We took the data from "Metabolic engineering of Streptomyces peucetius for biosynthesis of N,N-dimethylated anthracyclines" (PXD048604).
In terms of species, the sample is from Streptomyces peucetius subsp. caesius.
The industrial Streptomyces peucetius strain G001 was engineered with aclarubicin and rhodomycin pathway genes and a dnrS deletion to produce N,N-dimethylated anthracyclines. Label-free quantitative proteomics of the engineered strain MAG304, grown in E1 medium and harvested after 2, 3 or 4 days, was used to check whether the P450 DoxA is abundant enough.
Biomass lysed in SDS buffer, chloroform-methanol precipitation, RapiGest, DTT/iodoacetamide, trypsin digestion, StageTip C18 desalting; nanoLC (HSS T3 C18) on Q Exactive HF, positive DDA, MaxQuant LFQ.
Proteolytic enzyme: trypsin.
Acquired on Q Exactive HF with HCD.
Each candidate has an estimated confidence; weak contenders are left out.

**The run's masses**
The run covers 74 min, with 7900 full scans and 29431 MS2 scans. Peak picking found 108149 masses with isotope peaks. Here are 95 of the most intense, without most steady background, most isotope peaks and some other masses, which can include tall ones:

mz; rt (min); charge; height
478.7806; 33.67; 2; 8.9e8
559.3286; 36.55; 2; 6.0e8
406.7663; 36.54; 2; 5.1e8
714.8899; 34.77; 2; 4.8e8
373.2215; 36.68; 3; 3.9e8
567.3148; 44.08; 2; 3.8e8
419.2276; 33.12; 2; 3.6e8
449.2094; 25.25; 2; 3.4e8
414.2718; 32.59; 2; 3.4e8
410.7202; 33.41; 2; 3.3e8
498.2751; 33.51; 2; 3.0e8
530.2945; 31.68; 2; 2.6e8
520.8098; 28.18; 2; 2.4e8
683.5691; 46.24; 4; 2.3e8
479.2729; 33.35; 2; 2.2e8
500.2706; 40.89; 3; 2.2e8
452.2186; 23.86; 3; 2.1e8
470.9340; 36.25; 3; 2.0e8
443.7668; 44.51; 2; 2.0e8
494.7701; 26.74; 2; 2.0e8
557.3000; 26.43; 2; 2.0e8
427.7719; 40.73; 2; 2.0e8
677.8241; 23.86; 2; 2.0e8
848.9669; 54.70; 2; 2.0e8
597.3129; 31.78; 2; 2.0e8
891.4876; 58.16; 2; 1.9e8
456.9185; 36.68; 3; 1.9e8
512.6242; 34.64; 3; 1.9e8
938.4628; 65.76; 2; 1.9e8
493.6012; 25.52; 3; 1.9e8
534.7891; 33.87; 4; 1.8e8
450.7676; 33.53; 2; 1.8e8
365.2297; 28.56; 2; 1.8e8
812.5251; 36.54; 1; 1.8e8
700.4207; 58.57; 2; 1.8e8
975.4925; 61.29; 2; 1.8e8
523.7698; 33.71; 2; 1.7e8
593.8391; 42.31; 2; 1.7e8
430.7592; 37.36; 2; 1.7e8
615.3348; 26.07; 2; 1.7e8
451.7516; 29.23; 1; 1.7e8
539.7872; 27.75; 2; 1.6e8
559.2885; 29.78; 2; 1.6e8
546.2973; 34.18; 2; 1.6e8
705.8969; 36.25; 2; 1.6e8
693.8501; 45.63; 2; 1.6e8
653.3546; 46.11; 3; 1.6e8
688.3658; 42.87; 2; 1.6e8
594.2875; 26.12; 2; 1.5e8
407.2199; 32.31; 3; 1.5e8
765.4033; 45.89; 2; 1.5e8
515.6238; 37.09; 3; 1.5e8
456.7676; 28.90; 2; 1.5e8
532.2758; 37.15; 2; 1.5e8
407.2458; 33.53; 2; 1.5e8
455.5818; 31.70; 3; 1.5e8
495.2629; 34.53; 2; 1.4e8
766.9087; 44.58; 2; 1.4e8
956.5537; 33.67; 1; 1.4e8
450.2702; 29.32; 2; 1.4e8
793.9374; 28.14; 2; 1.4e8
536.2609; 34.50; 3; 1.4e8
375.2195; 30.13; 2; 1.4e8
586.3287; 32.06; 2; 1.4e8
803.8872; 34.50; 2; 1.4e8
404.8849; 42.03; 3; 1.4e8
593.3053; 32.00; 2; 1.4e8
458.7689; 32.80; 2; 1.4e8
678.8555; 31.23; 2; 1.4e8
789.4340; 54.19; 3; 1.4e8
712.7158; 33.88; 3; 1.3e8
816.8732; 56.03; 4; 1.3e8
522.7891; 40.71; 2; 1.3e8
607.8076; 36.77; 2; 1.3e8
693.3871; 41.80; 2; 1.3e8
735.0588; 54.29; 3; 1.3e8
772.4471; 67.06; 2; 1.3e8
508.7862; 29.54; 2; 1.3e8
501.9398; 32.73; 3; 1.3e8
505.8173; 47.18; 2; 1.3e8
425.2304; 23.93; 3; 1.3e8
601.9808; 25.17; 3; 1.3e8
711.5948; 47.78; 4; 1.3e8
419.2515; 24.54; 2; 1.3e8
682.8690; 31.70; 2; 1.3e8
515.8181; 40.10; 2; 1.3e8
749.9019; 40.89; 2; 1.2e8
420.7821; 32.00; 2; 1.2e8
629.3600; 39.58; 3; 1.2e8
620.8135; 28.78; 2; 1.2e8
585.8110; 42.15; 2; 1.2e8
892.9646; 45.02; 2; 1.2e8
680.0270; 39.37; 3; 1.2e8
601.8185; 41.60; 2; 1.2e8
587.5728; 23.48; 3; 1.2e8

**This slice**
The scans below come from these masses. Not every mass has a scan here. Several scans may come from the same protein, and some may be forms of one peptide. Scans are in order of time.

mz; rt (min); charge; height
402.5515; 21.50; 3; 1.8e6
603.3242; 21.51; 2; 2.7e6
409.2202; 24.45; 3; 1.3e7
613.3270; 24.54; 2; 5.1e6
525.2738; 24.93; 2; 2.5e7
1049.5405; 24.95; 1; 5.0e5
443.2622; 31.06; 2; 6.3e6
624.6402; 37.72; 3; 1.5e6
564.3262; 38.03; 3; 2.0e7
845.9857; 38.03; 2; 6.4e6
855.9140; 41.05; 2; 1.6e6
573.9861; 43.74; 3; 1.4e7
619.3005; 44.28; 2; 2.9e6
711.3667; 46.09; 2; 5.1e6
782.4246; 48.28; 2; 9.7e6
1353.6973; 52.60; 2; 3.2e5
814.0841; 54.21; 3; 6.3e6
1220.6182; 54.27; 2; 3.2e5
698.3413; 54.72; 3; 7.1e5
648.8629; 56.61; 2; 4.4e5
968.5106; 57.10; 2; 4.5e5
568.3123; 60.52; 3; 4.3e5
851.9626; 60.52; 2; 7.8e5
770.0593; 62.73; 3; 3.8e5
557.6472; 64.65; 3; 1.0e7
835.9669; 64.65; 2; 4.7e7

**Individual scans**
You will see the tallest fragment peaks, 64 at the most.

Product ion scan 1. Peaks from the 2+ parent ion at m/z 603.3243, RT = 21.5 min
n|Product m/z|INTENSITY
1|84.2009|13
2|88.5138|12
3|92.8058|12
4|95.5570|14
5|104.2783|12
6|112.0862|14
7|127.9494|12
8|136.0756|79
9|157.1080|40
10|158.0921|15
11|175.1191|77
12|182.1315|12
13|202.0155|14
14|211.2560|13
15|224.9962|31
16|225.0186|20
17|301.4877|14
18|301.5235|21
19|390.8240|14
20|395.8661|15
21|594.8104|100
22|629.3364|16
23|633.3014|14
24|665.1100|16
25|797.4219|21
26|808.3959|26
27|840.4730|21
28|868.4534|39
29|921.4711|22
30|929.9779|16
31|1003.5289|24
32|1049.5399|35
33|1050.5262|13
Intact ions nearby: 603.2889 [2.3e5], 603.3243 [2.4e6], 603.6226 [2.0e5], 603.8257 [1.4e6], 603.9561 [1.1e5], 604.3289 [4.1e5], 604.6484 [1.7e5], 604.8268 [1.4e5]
What each peak is: y1 175.1191 | y8 808.3959 | y9 921.4711 | y10 1049.5399 | b6 629.3364 | b8 797.4219 | b9 868.4534 | y1-H2O 157.1080 | y1-NH3 158.0921 | a9 840.4730 | parent-NH3++ 594.8104 | Imm-R-NH3 112.0862 | Imm-Y 136.0756
Peptide matches:
1) RQLGSSPAAYR (confident)
From: Helix-turn-helix domain-containing protein (OGH68_12710, A0ABY6I5Z3)

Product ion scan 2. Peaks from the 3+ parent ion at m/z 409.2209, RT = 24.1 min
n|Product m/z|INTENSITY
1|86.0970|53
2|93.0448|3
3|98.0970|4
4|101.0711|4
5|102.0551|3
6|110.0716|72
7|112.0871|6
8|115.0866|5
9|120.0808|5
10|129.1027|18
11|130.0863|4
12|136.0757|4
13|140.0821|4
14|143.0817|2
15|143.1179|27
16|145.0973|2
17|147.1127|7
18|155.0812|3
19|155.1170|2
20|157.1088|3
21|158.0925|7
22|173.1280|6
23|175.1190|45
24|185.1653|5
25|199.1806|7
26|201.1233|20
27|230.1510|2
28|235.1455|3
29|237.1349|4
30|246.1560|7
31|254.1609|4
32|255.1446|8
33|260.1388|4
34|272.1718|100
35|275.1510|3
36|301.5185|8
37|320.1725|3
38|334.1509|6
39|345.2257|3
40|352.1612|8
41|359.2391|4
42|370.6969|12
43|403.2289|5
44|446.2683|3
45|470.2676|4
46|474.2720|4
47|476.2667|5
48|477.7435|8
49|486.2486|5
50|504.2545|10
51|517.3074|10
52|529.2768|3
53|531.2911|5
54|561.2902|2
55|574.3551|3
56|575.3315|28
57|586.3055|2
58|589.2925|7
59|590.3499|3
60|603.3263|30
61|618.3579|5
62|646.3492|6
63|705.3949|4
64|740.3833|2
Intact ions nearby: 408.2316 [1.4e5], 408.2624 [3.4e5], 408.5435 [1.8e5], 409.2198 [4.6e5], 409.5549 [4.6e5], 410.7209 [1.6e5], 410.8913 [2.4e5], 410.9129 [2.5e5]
What each peak is: y1 175.1190 | y2 272.1718 | b2 320.1725 | b4 504.2545 | b5 603.3263 | b6 740.3833 | b6++ 370.6969 | b8++ 477.7435 | y1-H2O 157.1088 | y1-NH3 158.0925 | y2-H2O 254.1609 | y2-NH3 255.1446 | b4-H2O 486.2486 | a5 575.3315 | int VH 237.1349 | int HVD 352.1612 | Imm-H 110.0716 | Imm-R-NH3 112.0871 | Imm-Y 136.0757
Peptide matches:
1) RYPSVHVDPR (confident)
From: Helix-turn-helix domain-containing protein (OGH68_12710, A0ABY6I5Z3)

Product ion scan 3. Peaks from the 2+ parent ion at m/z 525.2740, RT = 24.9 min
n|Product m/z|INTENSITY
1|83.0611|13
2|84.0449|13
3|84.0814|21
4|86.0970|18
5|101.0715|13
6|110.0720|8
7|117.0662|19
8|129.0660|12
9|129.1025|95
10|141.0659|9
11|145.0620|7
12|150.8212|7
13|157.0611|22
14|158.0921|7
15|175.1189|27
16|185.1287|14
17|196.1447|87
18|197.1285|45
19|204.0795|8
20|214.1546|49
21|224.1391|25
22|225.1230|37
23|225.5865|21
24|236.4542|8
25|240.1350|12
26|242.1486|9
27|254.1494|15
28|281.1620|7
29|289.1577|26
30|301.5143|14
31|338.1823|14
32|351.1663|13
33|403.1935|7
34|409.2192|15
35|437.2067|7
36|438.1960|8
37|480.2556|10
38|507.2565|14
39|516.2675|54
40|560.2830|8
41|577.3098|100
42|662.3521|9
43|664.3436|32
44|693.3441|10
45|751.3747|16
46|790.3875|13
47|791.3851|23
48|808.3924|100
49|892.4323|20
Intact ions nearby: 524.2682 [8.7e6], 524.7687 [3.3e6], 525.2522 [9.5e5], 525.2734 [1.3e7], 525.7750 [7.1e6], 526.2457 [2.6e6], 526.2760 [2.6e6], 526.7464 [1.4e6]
What each peak is: y1 175.1189 | y2 338.1823 | y3 409.2192 | y4 480.2556 | y5 577.3098 | y5++ 289.1577 | y6 664.3436 | y7 751.3747 | y8 808.3924 | b2 242.1486 | y1-NH3 158.0921 | y5-NH3 560.2830 | y8-H2O 790.3875 | b2-H2O 224.1391 | b2-NH3 225.1230 | b3-H2O 281.1620 | a1 101.0715 | a2 214.1546 | parent-H2O++ 516.2675 | int GS-CO 117.0662 | int GS 145.0620 | int PAA 240.1350 | Imm-Q-NH3 84.0449 | Imm-L/I 86.0970
Peptide matches:
1) QLGSSPAAYR (confident)
From: Helix-turn-helix domain-containing protein (OGH68_12710, A0ABY6I5Z3)

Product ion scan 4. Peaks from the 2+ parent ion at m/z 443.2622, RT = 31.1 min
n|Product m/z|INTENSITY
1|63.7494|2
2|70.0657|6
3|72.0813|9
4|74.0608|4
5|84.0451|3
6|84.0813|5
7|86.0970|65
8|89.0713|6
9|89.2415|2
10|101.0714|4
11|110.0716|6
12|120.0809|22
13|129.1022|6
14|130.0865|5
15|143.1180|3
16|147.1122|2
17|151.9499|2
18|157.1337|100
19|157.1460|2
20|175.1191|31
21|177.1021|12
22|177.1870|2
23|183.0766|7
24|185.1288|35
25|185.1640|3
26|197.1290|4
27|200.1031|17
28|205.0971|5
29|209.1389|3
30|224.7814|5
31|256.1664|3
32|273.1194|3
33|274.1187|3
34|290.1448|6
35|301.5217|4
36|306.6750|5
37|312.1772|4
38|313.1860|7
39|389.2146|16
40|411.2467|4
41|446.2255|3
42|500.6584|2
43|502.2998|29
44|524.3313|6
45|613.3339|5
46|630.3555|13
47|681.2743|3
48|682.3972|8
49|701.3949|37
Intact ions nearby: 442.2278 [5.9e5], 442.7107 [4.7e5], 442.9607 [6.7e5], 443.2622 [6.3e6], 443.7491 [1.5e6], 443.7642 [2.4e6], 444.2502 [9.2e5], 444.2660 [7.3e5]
What each peak is: y1 175.1191 | y2 290.1448 | y3 389.2146 | y4 502.2998 | y5 630.3555 | y6 701.3949 | b2 185.1288 | b3 256.1664 | y2-NH3 273.1194 | y5-NH3 613.3339 | y5-H2O++ 306.6750 | a2 157.1337 | int AQ 200.1031 | int IAQ 313.1860 | Imm-V 72.0813 | Imm-Q-NH3 84.0451 | Imm-L/I 86.0970 | Imm-Q 101.0714
Peptide matches:
1) AIAQIVDR (confident)

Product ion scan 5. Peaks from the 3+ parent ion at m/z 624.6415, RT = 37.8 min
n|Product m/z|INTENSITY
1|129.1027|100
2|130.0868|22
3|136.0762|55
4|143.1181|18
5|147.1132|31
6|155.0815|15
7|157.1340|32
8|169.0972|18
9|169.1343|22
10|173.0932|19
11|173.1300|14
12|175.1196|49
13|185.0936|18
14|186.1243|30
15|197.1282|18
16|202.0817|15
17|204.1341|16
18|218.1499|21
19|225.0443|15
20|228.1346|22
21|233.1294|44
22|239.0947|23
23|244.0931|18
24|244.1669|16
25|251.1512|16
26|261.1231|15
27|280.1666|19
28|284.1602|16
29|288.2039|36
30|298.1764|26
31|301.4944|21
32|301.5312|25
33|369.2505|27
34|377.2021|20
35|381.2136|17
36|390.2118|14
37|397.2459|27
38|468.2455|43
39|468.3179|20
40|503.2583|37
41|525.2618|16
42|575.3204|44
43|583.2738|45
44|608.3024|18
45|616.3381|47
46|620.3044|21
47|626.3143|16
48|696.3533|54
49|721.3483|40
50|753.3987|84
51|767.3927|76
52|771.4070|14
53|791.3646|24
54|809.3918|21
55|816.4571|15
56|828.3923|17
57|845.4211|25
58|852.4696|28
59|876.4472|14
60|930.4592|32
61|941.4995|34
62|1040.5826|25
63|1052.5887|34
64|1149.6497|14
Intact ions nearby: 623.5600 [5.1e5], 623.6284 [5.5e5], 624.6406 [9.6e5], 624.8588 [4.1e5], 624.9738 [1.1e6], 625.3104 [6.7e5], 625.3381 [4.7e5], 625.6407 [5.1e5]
What each peak is: y1 147.1132 | y2 218.1499 | y3 381.2136 | y4 468.2455 | y5 583.2738 | y6 696.3533 | y7 767.3927 | y8 930.4592 | y1-H2O 129.1027 | y1-NH3 130.0868 | b5-H2O 525.2618 | b6-H2O 626.3143 | int GSG 202.0817 | Imm-Y 136.0762
Peptide matches:
1) EDGKLTGSGPYALDSYAK (fairly confident)
Probable second peptide in the scan: VPSLVHLGAAER (2+), giving y1 175.1196 | b2 197.1282 | b3 284.1602 | b4 397.2459 | y5 503.2583 | y6 616.3381 | y7 753.3987 | y8 852.4696 | y10 1052.5887

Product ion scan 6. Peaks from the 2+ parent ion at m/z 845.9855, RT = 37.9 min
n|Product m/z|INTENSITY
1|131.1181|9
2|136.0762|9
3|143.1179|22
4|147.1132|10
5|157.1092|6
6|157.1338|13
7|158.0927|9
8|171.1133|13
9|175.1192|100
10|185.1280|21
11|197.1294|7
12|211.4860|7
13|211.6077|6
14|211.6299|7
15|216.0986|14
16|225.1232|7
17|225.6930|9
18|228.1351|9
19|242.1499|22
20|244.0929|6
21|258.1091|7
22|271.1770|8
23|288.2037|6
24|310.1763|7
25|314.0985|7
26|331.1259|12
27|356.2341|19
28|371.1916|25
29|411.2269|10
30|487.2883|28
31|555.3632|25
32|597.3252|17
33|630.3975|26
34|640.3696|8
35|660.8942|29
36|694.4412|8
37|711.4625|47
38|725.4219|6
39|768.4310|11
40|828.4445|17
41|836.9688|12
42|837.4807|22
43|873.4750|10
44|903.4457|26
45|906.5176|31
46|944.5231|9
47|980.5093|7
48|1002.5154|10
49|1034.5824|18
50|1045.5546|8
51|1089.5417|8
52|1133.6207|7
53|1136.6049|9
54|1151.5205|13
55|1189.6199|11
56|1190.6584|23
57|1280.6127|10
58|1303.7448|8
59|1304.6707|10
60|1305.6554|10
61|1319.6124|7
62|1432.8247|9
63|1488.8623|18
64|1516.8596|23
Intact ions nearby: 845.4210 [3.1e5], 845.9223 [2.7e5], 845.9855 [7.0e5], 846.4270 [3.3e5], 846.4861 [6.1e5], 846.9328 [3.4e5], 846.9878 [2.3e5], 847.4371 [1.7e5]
What each peak is: y1 175.1192 | y2 288.2037 | y5 555.3632 | y6 711.4625 | y12++ 660.8942 | y13++ 725.4219 | b2 242.1499 | b3 371.1916 | b6 640.3696 | b7 768.4310 | b9 980.5093 | b10 1136.6049 | b14 1516.8596 | y1-H2O 157.1092 | y1-NH3 158.0927 | y2-NH3 271.1770 | y6-NH3 694.4412 | y8-NH3 906.5176 | y9-NH3 1034.5824 | y11-NH3 1190.6584 | y12-NH3 1303.7448 | b2-NH3 225.1232 | a14 1488.8623 | parent-H2O++ 836.9688 | parent-NH3++ 837.4807 | int LG-CO 143.1179 | int AI-CO 157.1338 | int LG 171.1133 | int AI 185.1280 | int PV 197.1294 | int VQ 228.1351 | int QE 258.1091
Peptide matches:
1) LQELGVQPDRPVAIR (confident)

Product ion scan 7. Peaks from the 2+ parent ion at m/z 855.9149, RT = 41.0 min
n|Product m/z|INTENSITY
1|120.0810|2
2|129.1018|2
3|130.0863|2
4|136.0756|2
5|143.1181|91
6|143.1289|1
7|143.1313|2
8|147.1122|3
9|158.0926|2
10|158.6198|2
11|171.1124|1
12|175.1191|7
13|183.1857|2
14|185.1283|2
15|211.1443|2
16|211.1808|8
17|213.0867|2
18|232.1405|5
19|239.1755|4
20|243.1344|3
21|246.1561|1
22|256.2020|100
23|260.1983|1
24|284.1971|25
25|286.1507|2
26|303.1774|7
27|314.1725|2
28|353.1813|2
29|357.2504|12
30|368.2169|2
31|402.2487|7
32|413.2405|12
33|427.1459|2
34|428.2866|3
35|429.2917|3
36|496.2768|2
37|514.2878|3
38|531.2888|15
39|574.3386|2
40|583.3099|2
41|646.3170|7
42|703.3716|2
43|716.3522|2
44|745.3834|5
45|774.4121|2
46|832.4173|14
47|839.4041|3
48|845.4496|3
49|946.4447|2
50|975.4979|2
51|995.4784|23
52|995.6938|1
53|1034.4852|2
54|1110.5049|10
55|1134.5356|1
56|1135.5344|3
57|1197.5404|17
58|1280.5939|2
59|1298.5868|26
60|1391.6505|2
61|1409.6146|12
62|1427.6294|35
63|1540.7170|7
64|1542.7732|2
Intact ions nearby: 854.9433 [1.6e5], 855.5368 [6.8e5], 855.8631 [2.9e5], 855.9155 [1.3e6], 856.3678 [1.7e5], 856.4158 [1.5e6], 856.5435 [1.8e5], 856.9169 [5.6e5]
What each peak is: y1 175.1191 | y2 232.1405 | y3 303.1774 | y4 402.2487 | y5 531.2888 | y6 646.3170 | y7 745.3834 | y8 832.4173 | y9 995.4784 | y10 1110.5049 | y11 1197.5404 | y12 1298.5868 | y13 1427.6294 | y14 1540.7170 | b1 171.1124 | b2 284.1971 | b3 413.2405 | b4 514.2878 | b6 716.3522 | y1-NH3 158.0926 | y3-NH3 286.1507 | y13-H2O 1409.6146 | b4-H2O 496.2768 | b5-H2O 583.3099 | a1 143.1181 | a2 256.2020 | int LE 243.1344 | Imm-Y 136.0756
Peptide matches:
1) (+57.02)-LLETSDYSVDEVAGR (leaning)
From: Helix-turn-helix domain-containing protein (OGH68_12710, A0ABY6I5Z3), if the peptide is right

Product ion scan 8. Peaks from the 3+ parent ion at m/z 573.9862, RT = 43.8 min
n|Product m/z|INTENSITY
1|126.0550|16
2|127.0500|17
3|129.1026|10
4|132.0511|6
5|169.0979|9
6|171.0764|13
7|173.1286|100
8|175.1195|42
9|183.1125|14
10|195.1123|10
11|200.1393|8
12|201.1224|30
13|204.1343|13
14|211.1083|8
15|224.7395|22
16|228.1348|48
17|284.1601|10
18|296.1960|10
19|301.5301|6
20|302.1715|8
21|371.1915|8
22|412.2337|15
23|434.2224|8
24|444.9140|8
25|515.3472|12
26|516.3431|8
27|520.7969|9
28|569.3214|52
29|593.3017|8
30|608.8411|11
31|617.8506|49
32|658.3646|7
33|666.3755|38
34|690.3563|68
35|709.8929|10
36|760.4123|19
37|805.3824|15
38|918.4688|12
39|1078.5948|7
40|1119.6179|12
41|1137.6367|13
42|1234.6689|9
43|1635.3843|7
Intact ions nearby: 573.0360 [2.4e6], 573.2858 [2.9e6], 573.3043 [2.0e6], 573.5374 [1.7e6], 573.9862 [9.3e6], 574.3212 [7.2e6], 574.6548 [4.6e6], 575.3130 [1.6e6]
What each peak is: y1 175.1195 | y4 515.3472 | y9++ 520.7969 | y10 1137.6367 | y10++ 569.3214 | y11++ 617.8506 | y12++ 666.3755 | y13++ 709.8929 | y14++ 760.4123 | b2 201.1224 | b3 302.1715 | y10-H2O 1119.6179 | y11-H2O++ 608.8411 | b2-H2O 183.1125 | b3-H2O 284.1601 | b4-H2O 371.1915 | a2 173.1286 | int PP 195.1123
Peptide matches:
1) SITSPPPPEALDALRR (confident)
From: Helix-turn-helix domain-containing protein (OGH68_12710, A0ABY6I5Z3)
Probable second peptide in the scan: LNIDPAFAER (2+), giving b2 228.1348 | y5 593.3017 | y6 690.3563 | y7 805.3824 | y8 918.4688

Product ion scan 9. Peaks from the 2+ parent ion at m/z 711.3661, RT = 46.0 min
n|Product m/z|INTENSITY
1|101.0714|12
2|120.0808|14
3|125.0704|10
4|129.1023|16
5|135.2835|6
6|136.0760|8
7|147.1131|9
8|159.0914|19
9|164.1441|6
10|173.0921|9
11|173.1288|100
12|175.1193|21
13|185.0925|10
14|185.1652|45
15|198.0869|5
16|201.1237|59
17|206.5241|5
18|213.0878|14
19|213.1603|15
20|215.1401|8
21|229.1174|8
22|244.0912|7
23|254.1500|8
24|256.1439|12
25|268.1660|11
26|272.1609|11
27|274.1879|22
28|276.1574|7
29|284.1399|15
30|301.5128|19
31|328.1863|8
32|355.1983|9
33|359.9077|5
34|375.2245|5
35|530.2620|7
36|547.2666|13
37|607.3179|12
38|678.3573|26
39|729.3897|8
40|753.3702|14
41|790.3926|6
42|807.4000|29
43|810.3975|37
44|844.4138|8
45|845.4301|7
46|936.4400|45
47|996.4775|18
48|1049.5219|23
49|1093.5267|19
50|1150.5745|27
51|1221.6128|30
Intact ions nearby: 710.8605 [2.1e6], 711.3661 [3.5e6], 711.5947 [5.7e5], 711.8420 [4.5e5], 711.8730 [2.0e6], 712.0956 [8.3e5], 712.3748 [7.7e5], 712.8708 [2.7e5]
What each peak is: y1 175.1193 | y2 274.1879 | y5 607.3179 | y6 678.3573 | y7 807.4000 | y8 936.4400 | y9 1049.5219 | y10 1150.5745 | y11 1221.6128 | b2 201.1237 | b3 272.1609 | b3-H2O 254.1500 | b4-H2O 355.1983 | a2 173.1288 | int AT 173.0921 | int TL 215.1401 | int EV 229.1174 | Imm-F 120.0808
Peptide matches:
1) TVATLEEAGFEVR (confident)
From: Cyclopropane-fatty-acyl-phospholipid synthase family protein (OGH68_14205, A0ABY6I692)

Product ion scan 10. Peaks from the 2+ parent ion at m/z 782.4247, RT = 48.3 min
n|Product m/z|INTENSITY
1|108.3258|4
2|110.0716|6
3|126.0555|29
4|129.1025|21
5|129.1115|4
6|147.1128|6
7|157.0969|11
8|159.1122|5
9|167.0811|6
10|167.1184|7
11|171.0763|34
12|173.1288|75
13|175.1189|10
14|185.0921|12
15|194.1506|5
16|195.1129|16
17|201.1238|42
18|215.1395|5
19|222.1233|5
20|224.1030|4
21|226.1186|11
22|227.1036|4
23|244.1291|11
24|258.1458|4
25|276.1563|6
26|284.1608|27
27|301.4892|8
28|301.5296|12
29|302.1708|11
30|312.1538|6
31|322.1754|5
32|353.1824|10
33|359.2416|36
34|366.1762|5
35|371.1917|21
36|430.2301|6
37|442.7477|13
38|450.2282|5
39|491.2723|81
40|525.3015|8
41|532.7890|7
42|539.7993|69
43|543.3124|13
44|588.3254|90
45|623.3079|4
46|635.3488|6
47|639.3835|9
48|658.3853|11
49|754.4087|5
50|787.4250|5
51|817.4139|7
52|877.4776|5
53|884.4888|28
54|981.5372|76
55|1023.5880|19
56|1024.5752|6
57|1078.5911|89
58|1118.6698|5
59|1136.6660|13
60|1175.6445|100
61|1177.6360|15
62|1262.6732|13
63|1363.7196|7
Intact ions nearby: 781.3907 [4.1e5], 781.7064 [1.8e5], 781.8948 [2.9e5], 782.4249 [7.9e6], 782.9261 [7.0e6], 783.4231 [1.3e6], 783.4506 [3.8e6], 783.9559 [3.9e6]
Against scan 8, the neutral mass is about 156.10 Da lighter. Recurring here: that scan's b2, b3 and y1. Moved by the same mass, divided by the ion's charge: that scan's y4 to 359.2416 (y3 here), y9++ to 442.7477 (y8++ here), y10 to 981.5372 (y9 here), y10++ to 491.2723 (y9++ here), y11++ to 539.7993 (y10++ here).
What each peak is: y1 175.1189 | y3 359.2416 | y6 658.3853 | y7 787.4250 | y8 884.4888 | y8++ 442.7477 | y9 981.5372 | y9++ 491.2723 | y10 1078.5911 | y10++ 539.7993 | y11 1175.6445 | y11++ 588.3254 | y12 1262.6732 | y13 1363.7196 | b2 201.1238 | b3 302.1708 | b3-H2O 284.1608 | b4-H2O 371.1917 | a2 173.1288 | int SP-CO 157.0969 | int SP-H2O 167.0811 | int PP-CO 167.1184 | int SP 185.0921 | int PP 195.1129 | int IT 215.1395 | int PE 227.1036 | int PPEALD 623.3079
Peptide matches:
1) SITSPPPPEALDALR (confident)
From: Helix-turn-helix domain-containing protein (OGH68_12710, A0ABY6I5Z3)

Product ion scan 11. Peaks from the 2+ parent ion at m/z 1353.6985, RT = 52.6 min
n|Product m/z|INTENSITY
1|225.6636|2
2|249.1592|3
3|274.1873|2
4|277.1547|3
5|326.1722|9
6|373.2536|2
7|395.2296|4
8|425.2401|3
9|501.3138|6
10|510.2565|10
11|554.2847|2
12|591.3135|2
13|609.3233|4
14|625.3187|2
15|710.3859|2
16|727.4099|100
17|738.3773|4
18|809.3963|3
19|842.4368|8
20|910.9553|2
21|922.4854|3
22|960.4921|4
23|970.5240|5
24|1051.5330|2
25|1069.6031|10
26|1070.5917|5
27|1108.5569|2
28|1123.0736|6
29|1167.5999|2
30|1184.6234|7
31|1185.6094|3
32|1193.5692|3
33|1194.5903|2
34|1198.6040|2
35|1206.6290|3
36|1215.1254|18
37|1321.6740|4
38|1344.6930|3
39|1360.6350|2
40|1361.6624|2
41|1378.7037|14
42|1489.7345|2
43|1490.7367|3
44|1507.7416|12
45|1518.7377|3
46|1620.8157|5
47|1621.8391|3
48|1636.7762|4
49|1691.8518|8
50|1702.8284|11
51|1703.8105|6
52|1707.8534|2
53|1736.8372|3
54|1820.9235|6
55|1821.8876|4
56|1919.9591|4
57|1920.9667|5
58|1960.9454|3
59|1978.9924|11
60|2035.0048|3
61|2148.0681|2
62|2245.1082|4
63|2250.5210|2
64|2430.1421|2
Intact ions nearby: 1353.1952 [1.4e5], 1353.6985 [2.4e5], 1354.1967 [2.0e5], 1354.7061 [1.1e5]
What each peak is: nothing assigned
Peptide matches: no peptide assigned

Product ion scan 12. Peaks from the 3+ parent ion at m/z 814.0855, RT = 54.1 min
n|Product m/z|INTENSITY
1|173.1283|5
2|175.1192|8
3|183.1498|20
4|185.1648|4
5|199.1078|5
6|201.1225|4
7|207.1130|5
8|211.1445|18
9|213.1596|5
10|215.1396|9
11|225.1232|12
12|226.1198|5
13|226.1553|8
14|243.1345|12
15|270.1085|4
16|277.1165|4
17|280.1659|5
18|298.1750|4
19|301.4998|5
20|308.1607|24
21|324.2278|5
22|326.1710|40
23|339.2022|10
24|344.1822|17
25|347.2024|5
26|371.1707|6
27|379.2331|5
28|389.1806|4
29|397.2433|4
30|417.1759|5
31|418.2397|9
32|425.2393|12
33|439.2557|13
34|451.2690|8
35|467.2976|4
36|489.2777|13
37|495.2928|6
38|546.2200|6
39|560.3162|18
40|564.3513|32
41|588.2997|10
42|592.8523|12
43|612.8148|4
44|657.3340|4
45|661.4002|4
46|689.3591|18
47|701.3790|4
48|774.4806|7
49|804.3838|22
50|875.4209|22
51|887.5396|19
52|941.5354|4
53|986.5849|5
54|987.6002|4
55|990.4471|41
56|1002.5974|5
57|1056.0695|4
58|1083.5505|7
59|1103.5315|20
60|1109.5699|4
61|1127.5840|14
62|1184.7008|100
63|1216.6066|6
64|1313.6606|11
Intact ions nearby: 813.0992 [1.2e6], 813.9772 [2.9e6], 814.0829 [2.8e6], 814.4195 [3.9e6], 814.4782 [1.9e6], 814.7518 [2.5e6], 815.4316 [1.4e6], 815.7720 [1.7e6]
What each peak is: y1 175.1192 | y3 347.2024 | y4 418.2397 | y5 489.2777 | y6 560.3162 | y7 689.3591 | y8 804.3838 | y9 875.4209 | y10 990.4471 | y11 1103.5315 | y12 1216.6066 | y13 1313.6606 | y13++ 657.3340 | b11 1127.5840 | b12++ 612.8148 | b3-H2O 270.1085 | b4-H2O 417.1759 | b5-H2O 546.2200 | b11-H2O 1109.5699 | int PGA 226.1198 | int LPL 324.2278 | int PGAL 339.2022 | int PLLD 439.2557 | int PKPGA 451.2690 | int PKPGAL 564.3513
Peptide matches:
1) EGTFEPKPGALPLLDADEAAATAR (confident)

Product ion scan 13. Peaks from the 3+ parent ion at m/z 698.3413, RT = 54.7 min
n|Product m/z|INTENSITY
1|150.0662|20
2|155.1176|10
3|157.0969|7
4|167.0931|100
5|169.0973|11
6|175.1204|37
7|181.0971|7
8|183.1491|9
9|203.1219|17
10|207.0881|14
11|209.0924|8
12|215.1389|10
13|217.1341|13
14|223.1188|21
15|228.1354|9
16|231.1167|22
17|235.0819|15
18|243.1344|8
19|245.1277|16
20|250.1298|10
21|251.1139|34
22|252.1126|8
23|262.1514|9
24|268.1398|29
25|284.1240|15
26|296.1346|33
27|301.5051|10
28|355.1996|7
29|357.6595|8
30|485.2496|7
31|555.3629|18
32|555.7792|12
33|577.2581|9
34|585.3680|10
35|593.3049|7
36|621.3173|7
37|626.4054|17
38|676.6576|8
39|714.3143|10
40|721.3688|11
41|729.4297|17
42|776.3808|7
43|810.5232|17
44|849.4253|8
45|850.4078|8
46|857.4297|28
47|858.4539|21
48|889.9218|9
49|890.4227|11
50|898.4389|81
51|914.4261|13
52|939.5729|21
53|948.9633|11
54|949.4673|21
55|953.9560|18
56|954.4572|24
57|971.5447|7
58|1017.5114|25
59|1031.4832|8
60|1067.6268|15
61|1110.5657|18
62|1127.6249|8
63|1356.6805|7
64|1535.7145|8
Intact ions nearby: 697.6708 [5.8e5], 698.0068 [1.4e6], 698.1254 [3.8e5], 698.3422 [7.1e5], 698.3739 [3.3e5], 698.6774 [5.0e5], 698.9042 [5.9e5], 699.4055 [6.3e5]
What each peak is: y1 175.1204 | y5 593.3049 | y6 721.3688 | y7 849.4253 | y9 1017.5114
Peptide matches:
1) QMPSFLAEATPAQQEAFAR (leaning)

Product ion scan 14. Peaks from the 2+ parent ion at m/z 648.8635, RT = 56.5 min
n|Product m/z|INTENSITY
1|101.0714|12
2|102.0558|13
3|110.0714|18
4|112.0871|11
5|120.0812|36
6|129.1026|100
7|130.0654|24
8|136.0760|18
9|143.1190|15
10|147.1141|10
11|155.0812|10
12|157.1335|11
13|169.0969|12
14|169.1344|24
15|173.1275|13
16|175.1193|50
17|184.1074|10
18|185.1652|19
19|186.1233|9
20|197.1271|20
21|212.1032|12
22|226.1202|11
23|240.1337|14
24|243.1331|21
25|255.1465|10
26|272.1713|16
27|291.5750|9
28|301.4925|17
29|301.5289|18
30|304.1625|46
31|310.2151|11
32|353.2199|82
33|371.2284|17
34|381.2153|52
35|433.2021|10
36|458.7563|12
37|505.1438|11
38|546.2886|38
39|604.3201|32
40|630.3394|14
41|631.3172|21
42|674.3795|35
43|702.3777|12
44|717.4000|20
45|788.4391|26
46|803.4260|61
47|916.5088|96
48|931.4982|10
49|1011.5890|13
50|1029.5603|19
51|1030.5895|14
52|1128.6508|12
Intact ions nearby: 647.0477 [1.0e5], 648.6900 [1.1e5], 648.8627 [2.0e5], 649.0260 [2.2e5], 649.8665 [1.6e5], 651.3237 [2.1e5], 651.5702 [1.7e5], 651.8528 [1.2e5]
What each peak is: y1 175.1193 | y2 304.1625 | y3 433.2021 | y4 546.2886 | y5 674.3795 | y6 803.4260 | y7 916.5088 | y7++ 458.7563 | b4 381.2153 | a2 197.1271 | a4 353.2199 | int IEK 371.2284 | Imm-Q 101.0714 | Imm-E 102.0558 | Imm-R-NH3 112.0871
Peptide matches:
1) (-17.03)-QLGVIEKLEER (confident)
Probable second peptide in the scan: QTLETDKVLQAIGFQPR (3+), giving y2 272.1713 | y5 604.3201 | y6 717.4000 | y7 788.4391 | y10 1128.6508

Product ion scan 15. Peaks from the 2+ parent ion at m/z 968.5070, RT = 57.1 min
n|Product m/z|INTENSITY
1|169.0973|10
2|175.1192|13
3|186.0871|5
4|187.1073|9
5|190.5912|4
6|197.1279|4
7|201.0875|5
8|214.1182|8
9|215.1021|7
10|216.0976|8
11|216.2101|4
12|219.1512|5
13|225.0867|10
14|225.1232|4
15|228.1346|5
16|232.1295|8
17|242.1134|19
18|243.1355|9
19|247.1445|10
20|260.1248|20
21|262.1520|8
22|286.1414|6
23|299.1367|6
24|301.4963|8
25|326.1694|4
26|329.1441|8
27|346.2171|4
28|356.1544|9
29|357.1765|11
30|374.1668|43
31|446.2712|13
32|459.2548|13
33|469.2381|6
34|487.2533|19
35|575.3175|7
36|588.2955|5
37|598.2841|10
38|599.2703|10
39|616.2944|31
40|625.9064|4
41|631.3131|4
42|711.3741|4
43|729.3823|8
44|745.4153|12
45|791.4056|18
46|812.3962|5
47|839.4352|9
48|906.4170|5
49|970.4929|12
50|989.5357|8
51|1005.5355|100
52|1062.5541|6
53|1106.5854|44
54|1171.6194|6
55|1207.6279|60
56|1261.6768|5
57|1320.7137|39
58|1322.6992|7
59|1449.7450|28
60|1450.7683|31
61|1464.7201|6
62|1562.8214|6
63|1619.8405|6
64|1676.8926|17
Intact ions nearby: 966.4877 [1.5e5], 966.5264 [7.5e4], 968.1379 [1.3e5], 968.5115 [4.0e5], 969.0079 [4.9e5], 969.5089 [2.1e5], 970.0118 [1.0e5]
What each peak is: y1 175.1192 | y2 262.1520 | y4 446.2712 | y5 575.3175 | y7 745.4153 | y9 1005.5355 | y10 1106.5854 | y11 1207.6279 | y12 1320.7137 | y13 1449.7450 | y14 1562.8214 | y15 1619.8405 | y16 1676.8926 | b2 260.1248 | b4 374.1668 | b5 487.2533 | b6 616.2944 | b7 729.3823 | b2-H2O 242.1134 | b3-H2O 299.1367 | b4-H2O 356.1544 | b5-H2O 469.2381 | b6-H2O 598.2841 | b7-H2O 711.3741 | a2 232.1295 | a5 459.2548 | a6 588.2955 | int EA 201.0875 | int TGG 216.0976 | int LE-H2O 225.1232 | int GGL 228.1346 | int LE 243.1355 | int GGLE 357.1765 | int PYGLEA 631.3131
Peptide matches:
1) (+57.02)-TTGGLELTTPYGLEAISR (tentative)
From: Helix-turn-helix domain-containing protein (OGH68_12710, A0ABY6I5Z3), if the peptide is right

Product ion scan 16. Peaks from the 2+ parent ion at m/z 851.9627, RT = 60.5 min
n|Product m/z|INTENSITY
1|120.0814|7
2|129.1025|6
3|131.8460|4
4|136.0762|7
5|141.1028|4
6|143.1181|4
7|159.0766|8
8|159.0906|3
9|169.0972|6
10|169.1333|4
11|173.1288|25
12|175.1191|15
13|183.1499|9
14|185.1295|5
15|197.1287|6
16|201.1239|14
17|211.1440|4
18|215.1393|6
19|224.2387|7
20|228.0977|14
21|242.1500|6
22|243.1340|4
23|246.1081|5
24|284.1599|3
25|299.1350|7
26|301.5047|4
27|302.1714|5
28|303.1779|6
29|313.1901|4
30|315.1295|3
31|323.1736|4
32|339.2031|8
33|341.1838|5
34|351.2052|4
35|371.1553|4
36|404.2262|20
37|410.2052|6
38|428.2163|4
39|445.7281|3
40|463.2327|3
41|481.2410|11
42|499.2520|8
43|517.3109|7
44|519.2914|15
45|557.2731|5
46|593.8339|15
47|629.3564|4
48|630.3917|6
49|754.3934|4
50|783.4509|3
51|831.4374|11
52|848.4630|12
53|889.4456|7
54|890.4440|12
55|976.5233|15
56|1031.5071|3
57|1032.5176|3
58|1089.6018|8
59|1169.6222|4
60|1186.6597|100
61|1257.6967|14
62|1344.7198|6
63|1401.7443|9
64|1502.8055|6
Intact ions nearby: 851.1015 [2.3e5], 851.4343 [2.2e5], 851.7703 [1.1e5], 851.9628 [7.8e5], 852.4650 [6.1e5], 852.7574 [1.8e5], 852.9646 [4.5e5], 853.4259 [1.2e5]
What each peak is: y1 175.1191 | y2 303.1779 | y3 404.2262 | y4 517.3109 | y5 630.3917 | y6 848.4630 | y7 976.5233 | y8 1089.6018 | y9 1186.6597 | y9++ 593.8339 | y10 1257.6967 | y10++ 629.3564 | y11 1344.7198 | y12 1401.7443 | y13 1502.8055 | b2 201.1239 | b3 302.1714 | y6-NH3 831.4374 | y9-NH3 1169.6222 | b3-H2O 284.1599 | b4-H2O 341.1838 | b5-H2O 428.2163 | b6-H2O 499.2520 | a2 173.1288 | int AP-CO 141.1028 | int TG 159.0766 | int AP 169.0972 | int PL-CO 183.1499 | int LT-H2O 197.1287 | int PL 211.1440 | int LT 215.1393 | int TGS-H2O 228.0977 | int LQ 242.1500 | int TGS 246.1081 | int PLQ 339.2031 | int PLQW(+31.99) 557.2731 | Imm-W 159.0906
Peptide matches:
1) SLTGSAPLQW(+31.99)LITQR (fairly confident)
From: Helix-turn-helix domain-containing protein (OGH68_12710, A0ABY6I5Z3)

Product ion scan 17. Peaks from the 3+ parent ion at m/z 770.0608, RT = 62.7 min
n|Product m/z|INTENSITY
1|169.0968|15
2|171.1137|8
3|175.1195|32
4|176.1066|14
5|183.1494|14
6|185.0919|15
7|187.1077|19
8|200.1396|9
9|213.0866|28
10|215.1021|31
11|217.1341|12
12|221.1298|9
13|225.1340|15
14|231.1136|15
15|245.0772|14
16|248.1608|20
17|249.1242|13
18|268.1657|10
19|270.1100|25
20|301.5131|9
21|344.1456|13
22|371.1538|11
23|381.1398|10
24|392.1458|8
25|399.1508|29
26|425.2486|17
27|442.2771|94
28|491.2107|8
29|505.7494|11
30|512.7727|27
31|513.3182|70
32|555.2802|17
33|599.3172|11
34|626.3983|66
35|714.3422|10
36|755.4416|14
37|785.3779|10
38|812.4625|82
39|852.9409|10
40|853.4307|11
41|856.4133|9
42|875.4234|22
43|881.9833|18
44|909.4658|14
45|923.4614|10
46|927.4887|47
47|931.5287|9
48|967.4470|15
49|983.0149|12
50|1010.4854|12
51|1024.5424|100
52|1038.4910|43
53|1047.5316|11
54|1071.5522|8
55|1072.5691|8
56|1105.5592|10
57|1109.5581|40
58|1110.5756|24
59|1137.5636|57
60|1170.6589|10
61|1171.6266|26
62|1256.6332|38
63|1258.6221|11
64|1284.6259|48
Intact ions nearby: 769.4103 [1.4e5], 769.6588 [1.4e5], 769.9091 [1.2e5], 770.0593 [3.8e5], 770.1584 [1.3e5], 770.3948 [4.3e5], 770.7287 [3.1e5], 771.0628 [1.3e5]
What each peak is: y1 175.1195 | y4 442.2771 | y5 513.3182 | y6 626.3983 | y7 755.4416 | y8 812.4625 | y9 927.4887 | y10 1024.5424 | y10++ 512.7727 | y11 1171.6266 | y15++ 852.9409 | y16++ 909.4658 | y17++ 983.0149 | y18++ 1047.5316 | b2 215.1021 | b3 344.1456 | b4 491.2107 | b7 875.4234 | b8 1038.4910 | b9 1137.5636 | b10 1284.6259 | y4-NH3 425.2486 | a2 187.1077 | a9 1109.5581 | a10 1256.6332 | int AP 169.0968 | int LG 171.1137 | int PD-CO 185.0919 | int PD 213.0866 | int DE 245.0772 | int PLG 268.1657 | int PDG 270.1100 | int DEF 392.1458 | int PDGE 399.1508
Peptide matches:
1) VDEFIDRYVFPDGELAPLGR (confident)
From: Cyclopropane-fatty-acyl-phospholipid synthase family protein (OGH68_14205, A0ABY6I692)

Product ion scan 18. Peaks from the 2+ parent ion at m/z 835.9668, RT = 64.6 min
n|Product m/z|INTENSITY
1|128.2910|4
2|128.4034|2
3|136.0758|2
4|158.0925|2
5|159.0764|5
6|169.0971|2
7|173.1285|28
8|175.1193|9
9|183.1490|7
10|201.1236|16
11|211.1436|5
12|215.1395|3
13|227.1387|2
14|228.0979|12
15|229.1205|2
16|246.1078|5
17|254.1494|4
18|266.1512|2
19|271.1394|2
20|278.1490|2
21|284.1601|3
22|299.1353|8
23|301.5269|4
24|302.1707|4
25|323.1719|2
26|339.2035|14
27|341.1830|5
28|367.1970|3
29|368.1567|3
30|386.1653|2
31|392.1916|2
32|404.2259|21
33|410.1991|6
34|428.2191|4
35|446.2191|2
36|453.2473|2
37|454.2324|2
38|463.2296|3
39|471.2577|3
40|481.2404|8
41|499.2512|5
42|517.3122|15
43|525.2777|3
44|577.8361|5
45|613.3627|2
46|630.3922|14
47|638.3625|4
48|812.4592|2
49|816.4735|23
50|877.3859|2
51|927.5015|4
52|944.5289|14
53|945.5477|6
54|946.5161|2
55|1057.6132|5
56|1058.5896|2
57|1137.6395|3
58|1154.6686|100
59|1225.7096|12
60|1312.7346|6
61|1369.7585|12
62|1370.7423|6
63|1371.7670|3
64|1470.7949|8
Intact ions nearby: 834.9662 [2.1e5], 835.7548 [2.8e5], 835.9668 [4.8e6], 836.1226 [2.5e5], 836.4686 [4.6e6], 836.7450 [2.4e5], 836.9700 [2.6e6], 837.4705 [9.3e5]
Compared with scan 16, the neutral mass is about 31.99 Da lighter. Shared peaks include that scan's b2, b3, y1, y3, y4 and y5. Shifted by that mass, divided by the ion's charge: scan 16's y6 to 816.4735, y7 to 944.5289, y8 to 1057.6132, y9 to 1154.6686, y9++ to 577.8361.
What each peak is: y1 175.1193 | y3 404.2259 | y4 517.3122 | y5 630.3922 | y6 816.4735 | y7 944.5289 | y8 1057.6132 | y9 1154.6686 | y9++ 577.8361 | y10 1225.7096 | y10++ 613.3627 | y11 1312.7346 | y12 1369.7585 | y13 1470.7949 | b2 201.1236 | b3 302.1707 | b5 446.2191 | y1-NH3 158.0925 | y7-NH3 927.5015 | y9-NH3 1137.6395 | b3-H2O 284.1601 | b4-H2O 341.1830 | b5-H2O 428.2191 | b6-H2O 499.2512 | a2 173.1285 | int TG 159.0764 | int AP 169.0971 | int PL-CO 183.1490 | int PL 211.1436 | int LT 215.1395 | int TGS-H2O 228.0979 | int TGS 246.1078 | int PLQ 339.2035 | int PLQWL 638.3625
Peptide matches:
1) SLTGSAPLQWLITQR (confident)
From: Helix-turn-helix domain-containing protein (OGH68_12710, A0ABY6I5Z3)

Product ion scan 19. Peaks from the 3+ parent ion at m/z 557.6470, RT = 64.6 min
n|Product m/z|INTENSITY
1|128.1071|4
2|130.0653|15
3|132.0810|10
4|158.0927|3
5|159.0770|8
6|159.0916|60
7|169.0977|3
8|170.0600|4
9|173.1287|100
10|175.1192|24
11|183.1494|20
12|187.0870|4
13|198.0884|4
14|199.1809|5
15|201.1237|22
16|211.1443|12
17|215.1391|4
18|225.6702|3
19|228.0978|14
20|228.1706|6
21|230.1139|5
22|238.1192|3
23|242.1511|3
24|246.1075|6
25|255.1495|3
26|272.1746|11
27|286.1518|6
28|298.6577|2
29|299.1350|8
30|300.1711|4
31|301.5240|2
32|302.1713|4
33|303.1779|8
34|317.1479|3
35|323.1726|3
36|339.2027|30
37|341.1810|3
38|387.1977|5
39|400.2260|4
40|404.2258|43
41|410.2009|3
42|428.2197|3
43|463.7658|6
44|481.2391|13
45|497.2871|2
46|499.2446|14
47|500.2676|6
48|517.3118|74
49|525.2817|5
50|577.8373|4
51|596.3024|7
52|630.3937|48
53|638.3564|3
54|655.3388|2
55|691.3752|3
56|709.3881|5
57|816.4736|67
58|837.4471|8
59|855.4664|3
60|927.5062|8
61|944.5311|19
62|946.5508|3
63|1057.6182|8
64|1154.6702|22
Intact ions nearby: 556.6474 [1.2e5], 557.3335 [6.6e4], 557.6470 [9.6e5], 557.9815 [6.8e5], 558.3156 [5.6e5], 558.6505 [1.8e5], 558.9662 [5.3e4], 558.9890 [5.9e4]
The same neutral mass as scan 18, in a different charge state and at about the same time. Shared peaks include scan 18's y3, y4, y5, y6, y7, y8, y9 and y9++.
What each peak is: y1 175.1192 | y2 303.1779 | y3 404.2258 | y4 517.3118 | y5 630.3937 | y6 816.4736 | y7 944.5311 | y8 1057.6182 | y9 1154.6702 | y9++ 577.8373 | b2 201.1237 | b3 302.1713 | b9 855.4664 | y1-NH3 158.0927 | y2-NH3 286.1518 | y3-NH3 387.1977 | y6-NH3++ 400.2260 | y7-NH3 927.5062 | y7-H2O++ 463.7658 | b4-H2O 341.1810 | b7-H2O 596.3024 | b8-H2O 709.3881 | b9-H2O 837.4471 | a2 173.1287 | int TG 159.0770 | int AP 169.0977 | int PL-CO 183.1494 | int PL 211.1443 | int LT 215.1391 | int TGS-H2O 228.0978 | int TQ 230.1139 | int LQ 242.1511 | int TGS 246.1075 | int WL-CO 272.1746 | int WL 300.1711 | int TGSA 317.1479 | int PLQ 339.2027 | int PLQW 525.2817 | Imm-W 159.0916
Peptide matches:
1) SLTGSAPLQWLITQR (confident)
From: Helix-turn-helix domain-containing protein (OGH68_12710, A0ABY6I5Z3)

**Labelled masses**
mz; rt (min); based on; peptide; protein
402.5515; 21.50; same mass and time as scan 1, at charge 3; RQLGSSPAAYR; Helix-turn-helix domain-containing protein (A0ABY6I5Z3)
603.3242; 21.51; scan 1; RQLGSSPAAYR; Helix-turn-helix domain-containing protein (A0ABY6I5Z3)
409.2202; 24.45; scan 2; RYPSVHVDPR; Helix-turn-helix domain-containing protein (A0ABY6I5Z3)
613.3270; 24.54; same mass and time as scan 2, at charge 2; RYPSVHVDPR; Helix-turn-helix domain-containing protein (A0ABY6I5Z3)
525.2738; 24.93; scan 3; QLGSSPAAYR; Helix-turn-helix domain-containing protein (A0ABY6I5Z3)
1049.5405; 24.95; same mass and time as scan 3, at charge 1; QLGSSPAAYR; Helix-turn-helix domain-containing protein (A0ABY6I5Z3)
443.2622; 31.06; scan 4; AIAQIVDR; -
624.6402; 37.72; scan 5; EDGKLTGSGPYALDSYAK; -
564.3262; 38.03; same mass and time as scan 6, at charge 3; LQELGVQPDRPVAIR; -
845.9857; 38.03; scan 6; LQELGVQPDRPVAIR; -
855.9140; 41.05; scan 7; (+57.02)-LLETSDYSVDEVAGR (uncertain); Helix-turn-helix domain-containing protein (A0ABY6I5Z3), if the peptide is right
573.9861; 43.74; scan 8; SITSPPPPEALDALRR; Helix-turn-helix domain-containing protein (A0ABY6I5Z3)
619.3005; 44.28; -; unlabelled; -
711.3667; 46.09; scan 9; TVATLEEAGFEVR; Cyclopropane-fatty-acyl-phospholipid synthase family protein (A0ABY6I692)
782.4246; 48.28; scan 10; SITSPPPPEALDALR; Helix-turn-helix domain-containing protein (A0ABY6I5Z3)
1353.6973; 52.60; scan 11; unlabelled; -
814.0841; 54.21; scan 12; EGTFEPKPGALPLLDADEAAATAR; -
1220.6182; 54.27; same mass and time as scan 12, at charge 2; EGTFEPKPGALPLLDADEAAATAR; -
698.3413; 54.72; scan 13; QMPSFLAEATPAQQEAFAR (uncertain); -
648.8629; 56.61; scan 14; (-17.03)-QLGVIEKLEER; -
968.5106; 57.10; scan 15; (+57.02)-TTGGLELTTPYGLEAISR (only a guess); Helix-turn-helix domain-containing protein (A0ABY6I5Z3), if the peptide is right
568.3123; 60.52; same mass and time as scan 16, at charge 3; SLTGSAPLQW(+31.99)LITQR; Helix-turn-helix domain-containing protein (A0ABY6I5Z3)
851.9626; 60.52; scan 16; SLTGSAPLQW(+31.99)LITQR; Helix-turn-helix domain-containing protein (A0ABY6I5Z3)
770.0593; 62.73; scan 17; VDEFIDRYVFPDGELAPLGR; Cyclopropane-fatty-acyl-phospholipid synthase family protein (A0ABY6I692)
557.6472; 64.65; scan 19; SLTGSAPLQWLITQR; Helix-turn-helix domain-containing protein (A0ABY6I5Z3)
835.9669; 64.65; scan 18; SLTGSAPLQWLITQR; Helix-turn-helix domain-containing protein (A0ABY6I5Z3)

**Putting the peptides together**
- Scans 1, 2, 3, 8, 10, 16, 18 and 19: 6 peptides of Helix-turn-helix domain-containing protein (OGH68_12710, A0ABY6I5Z3). These scans cover residues 97-112, 154-163, 269-283 and 319-329 of its 400 residues. Scans 7 and 15 may belong here too.
- Scans 9 and 17: 2 peptides of Cyclopropane-fatty-acyl-phospholipid synthase family protein (OGH68_14205, A0ABY6I692). These scans cover residues 316-348 of its 429 residues.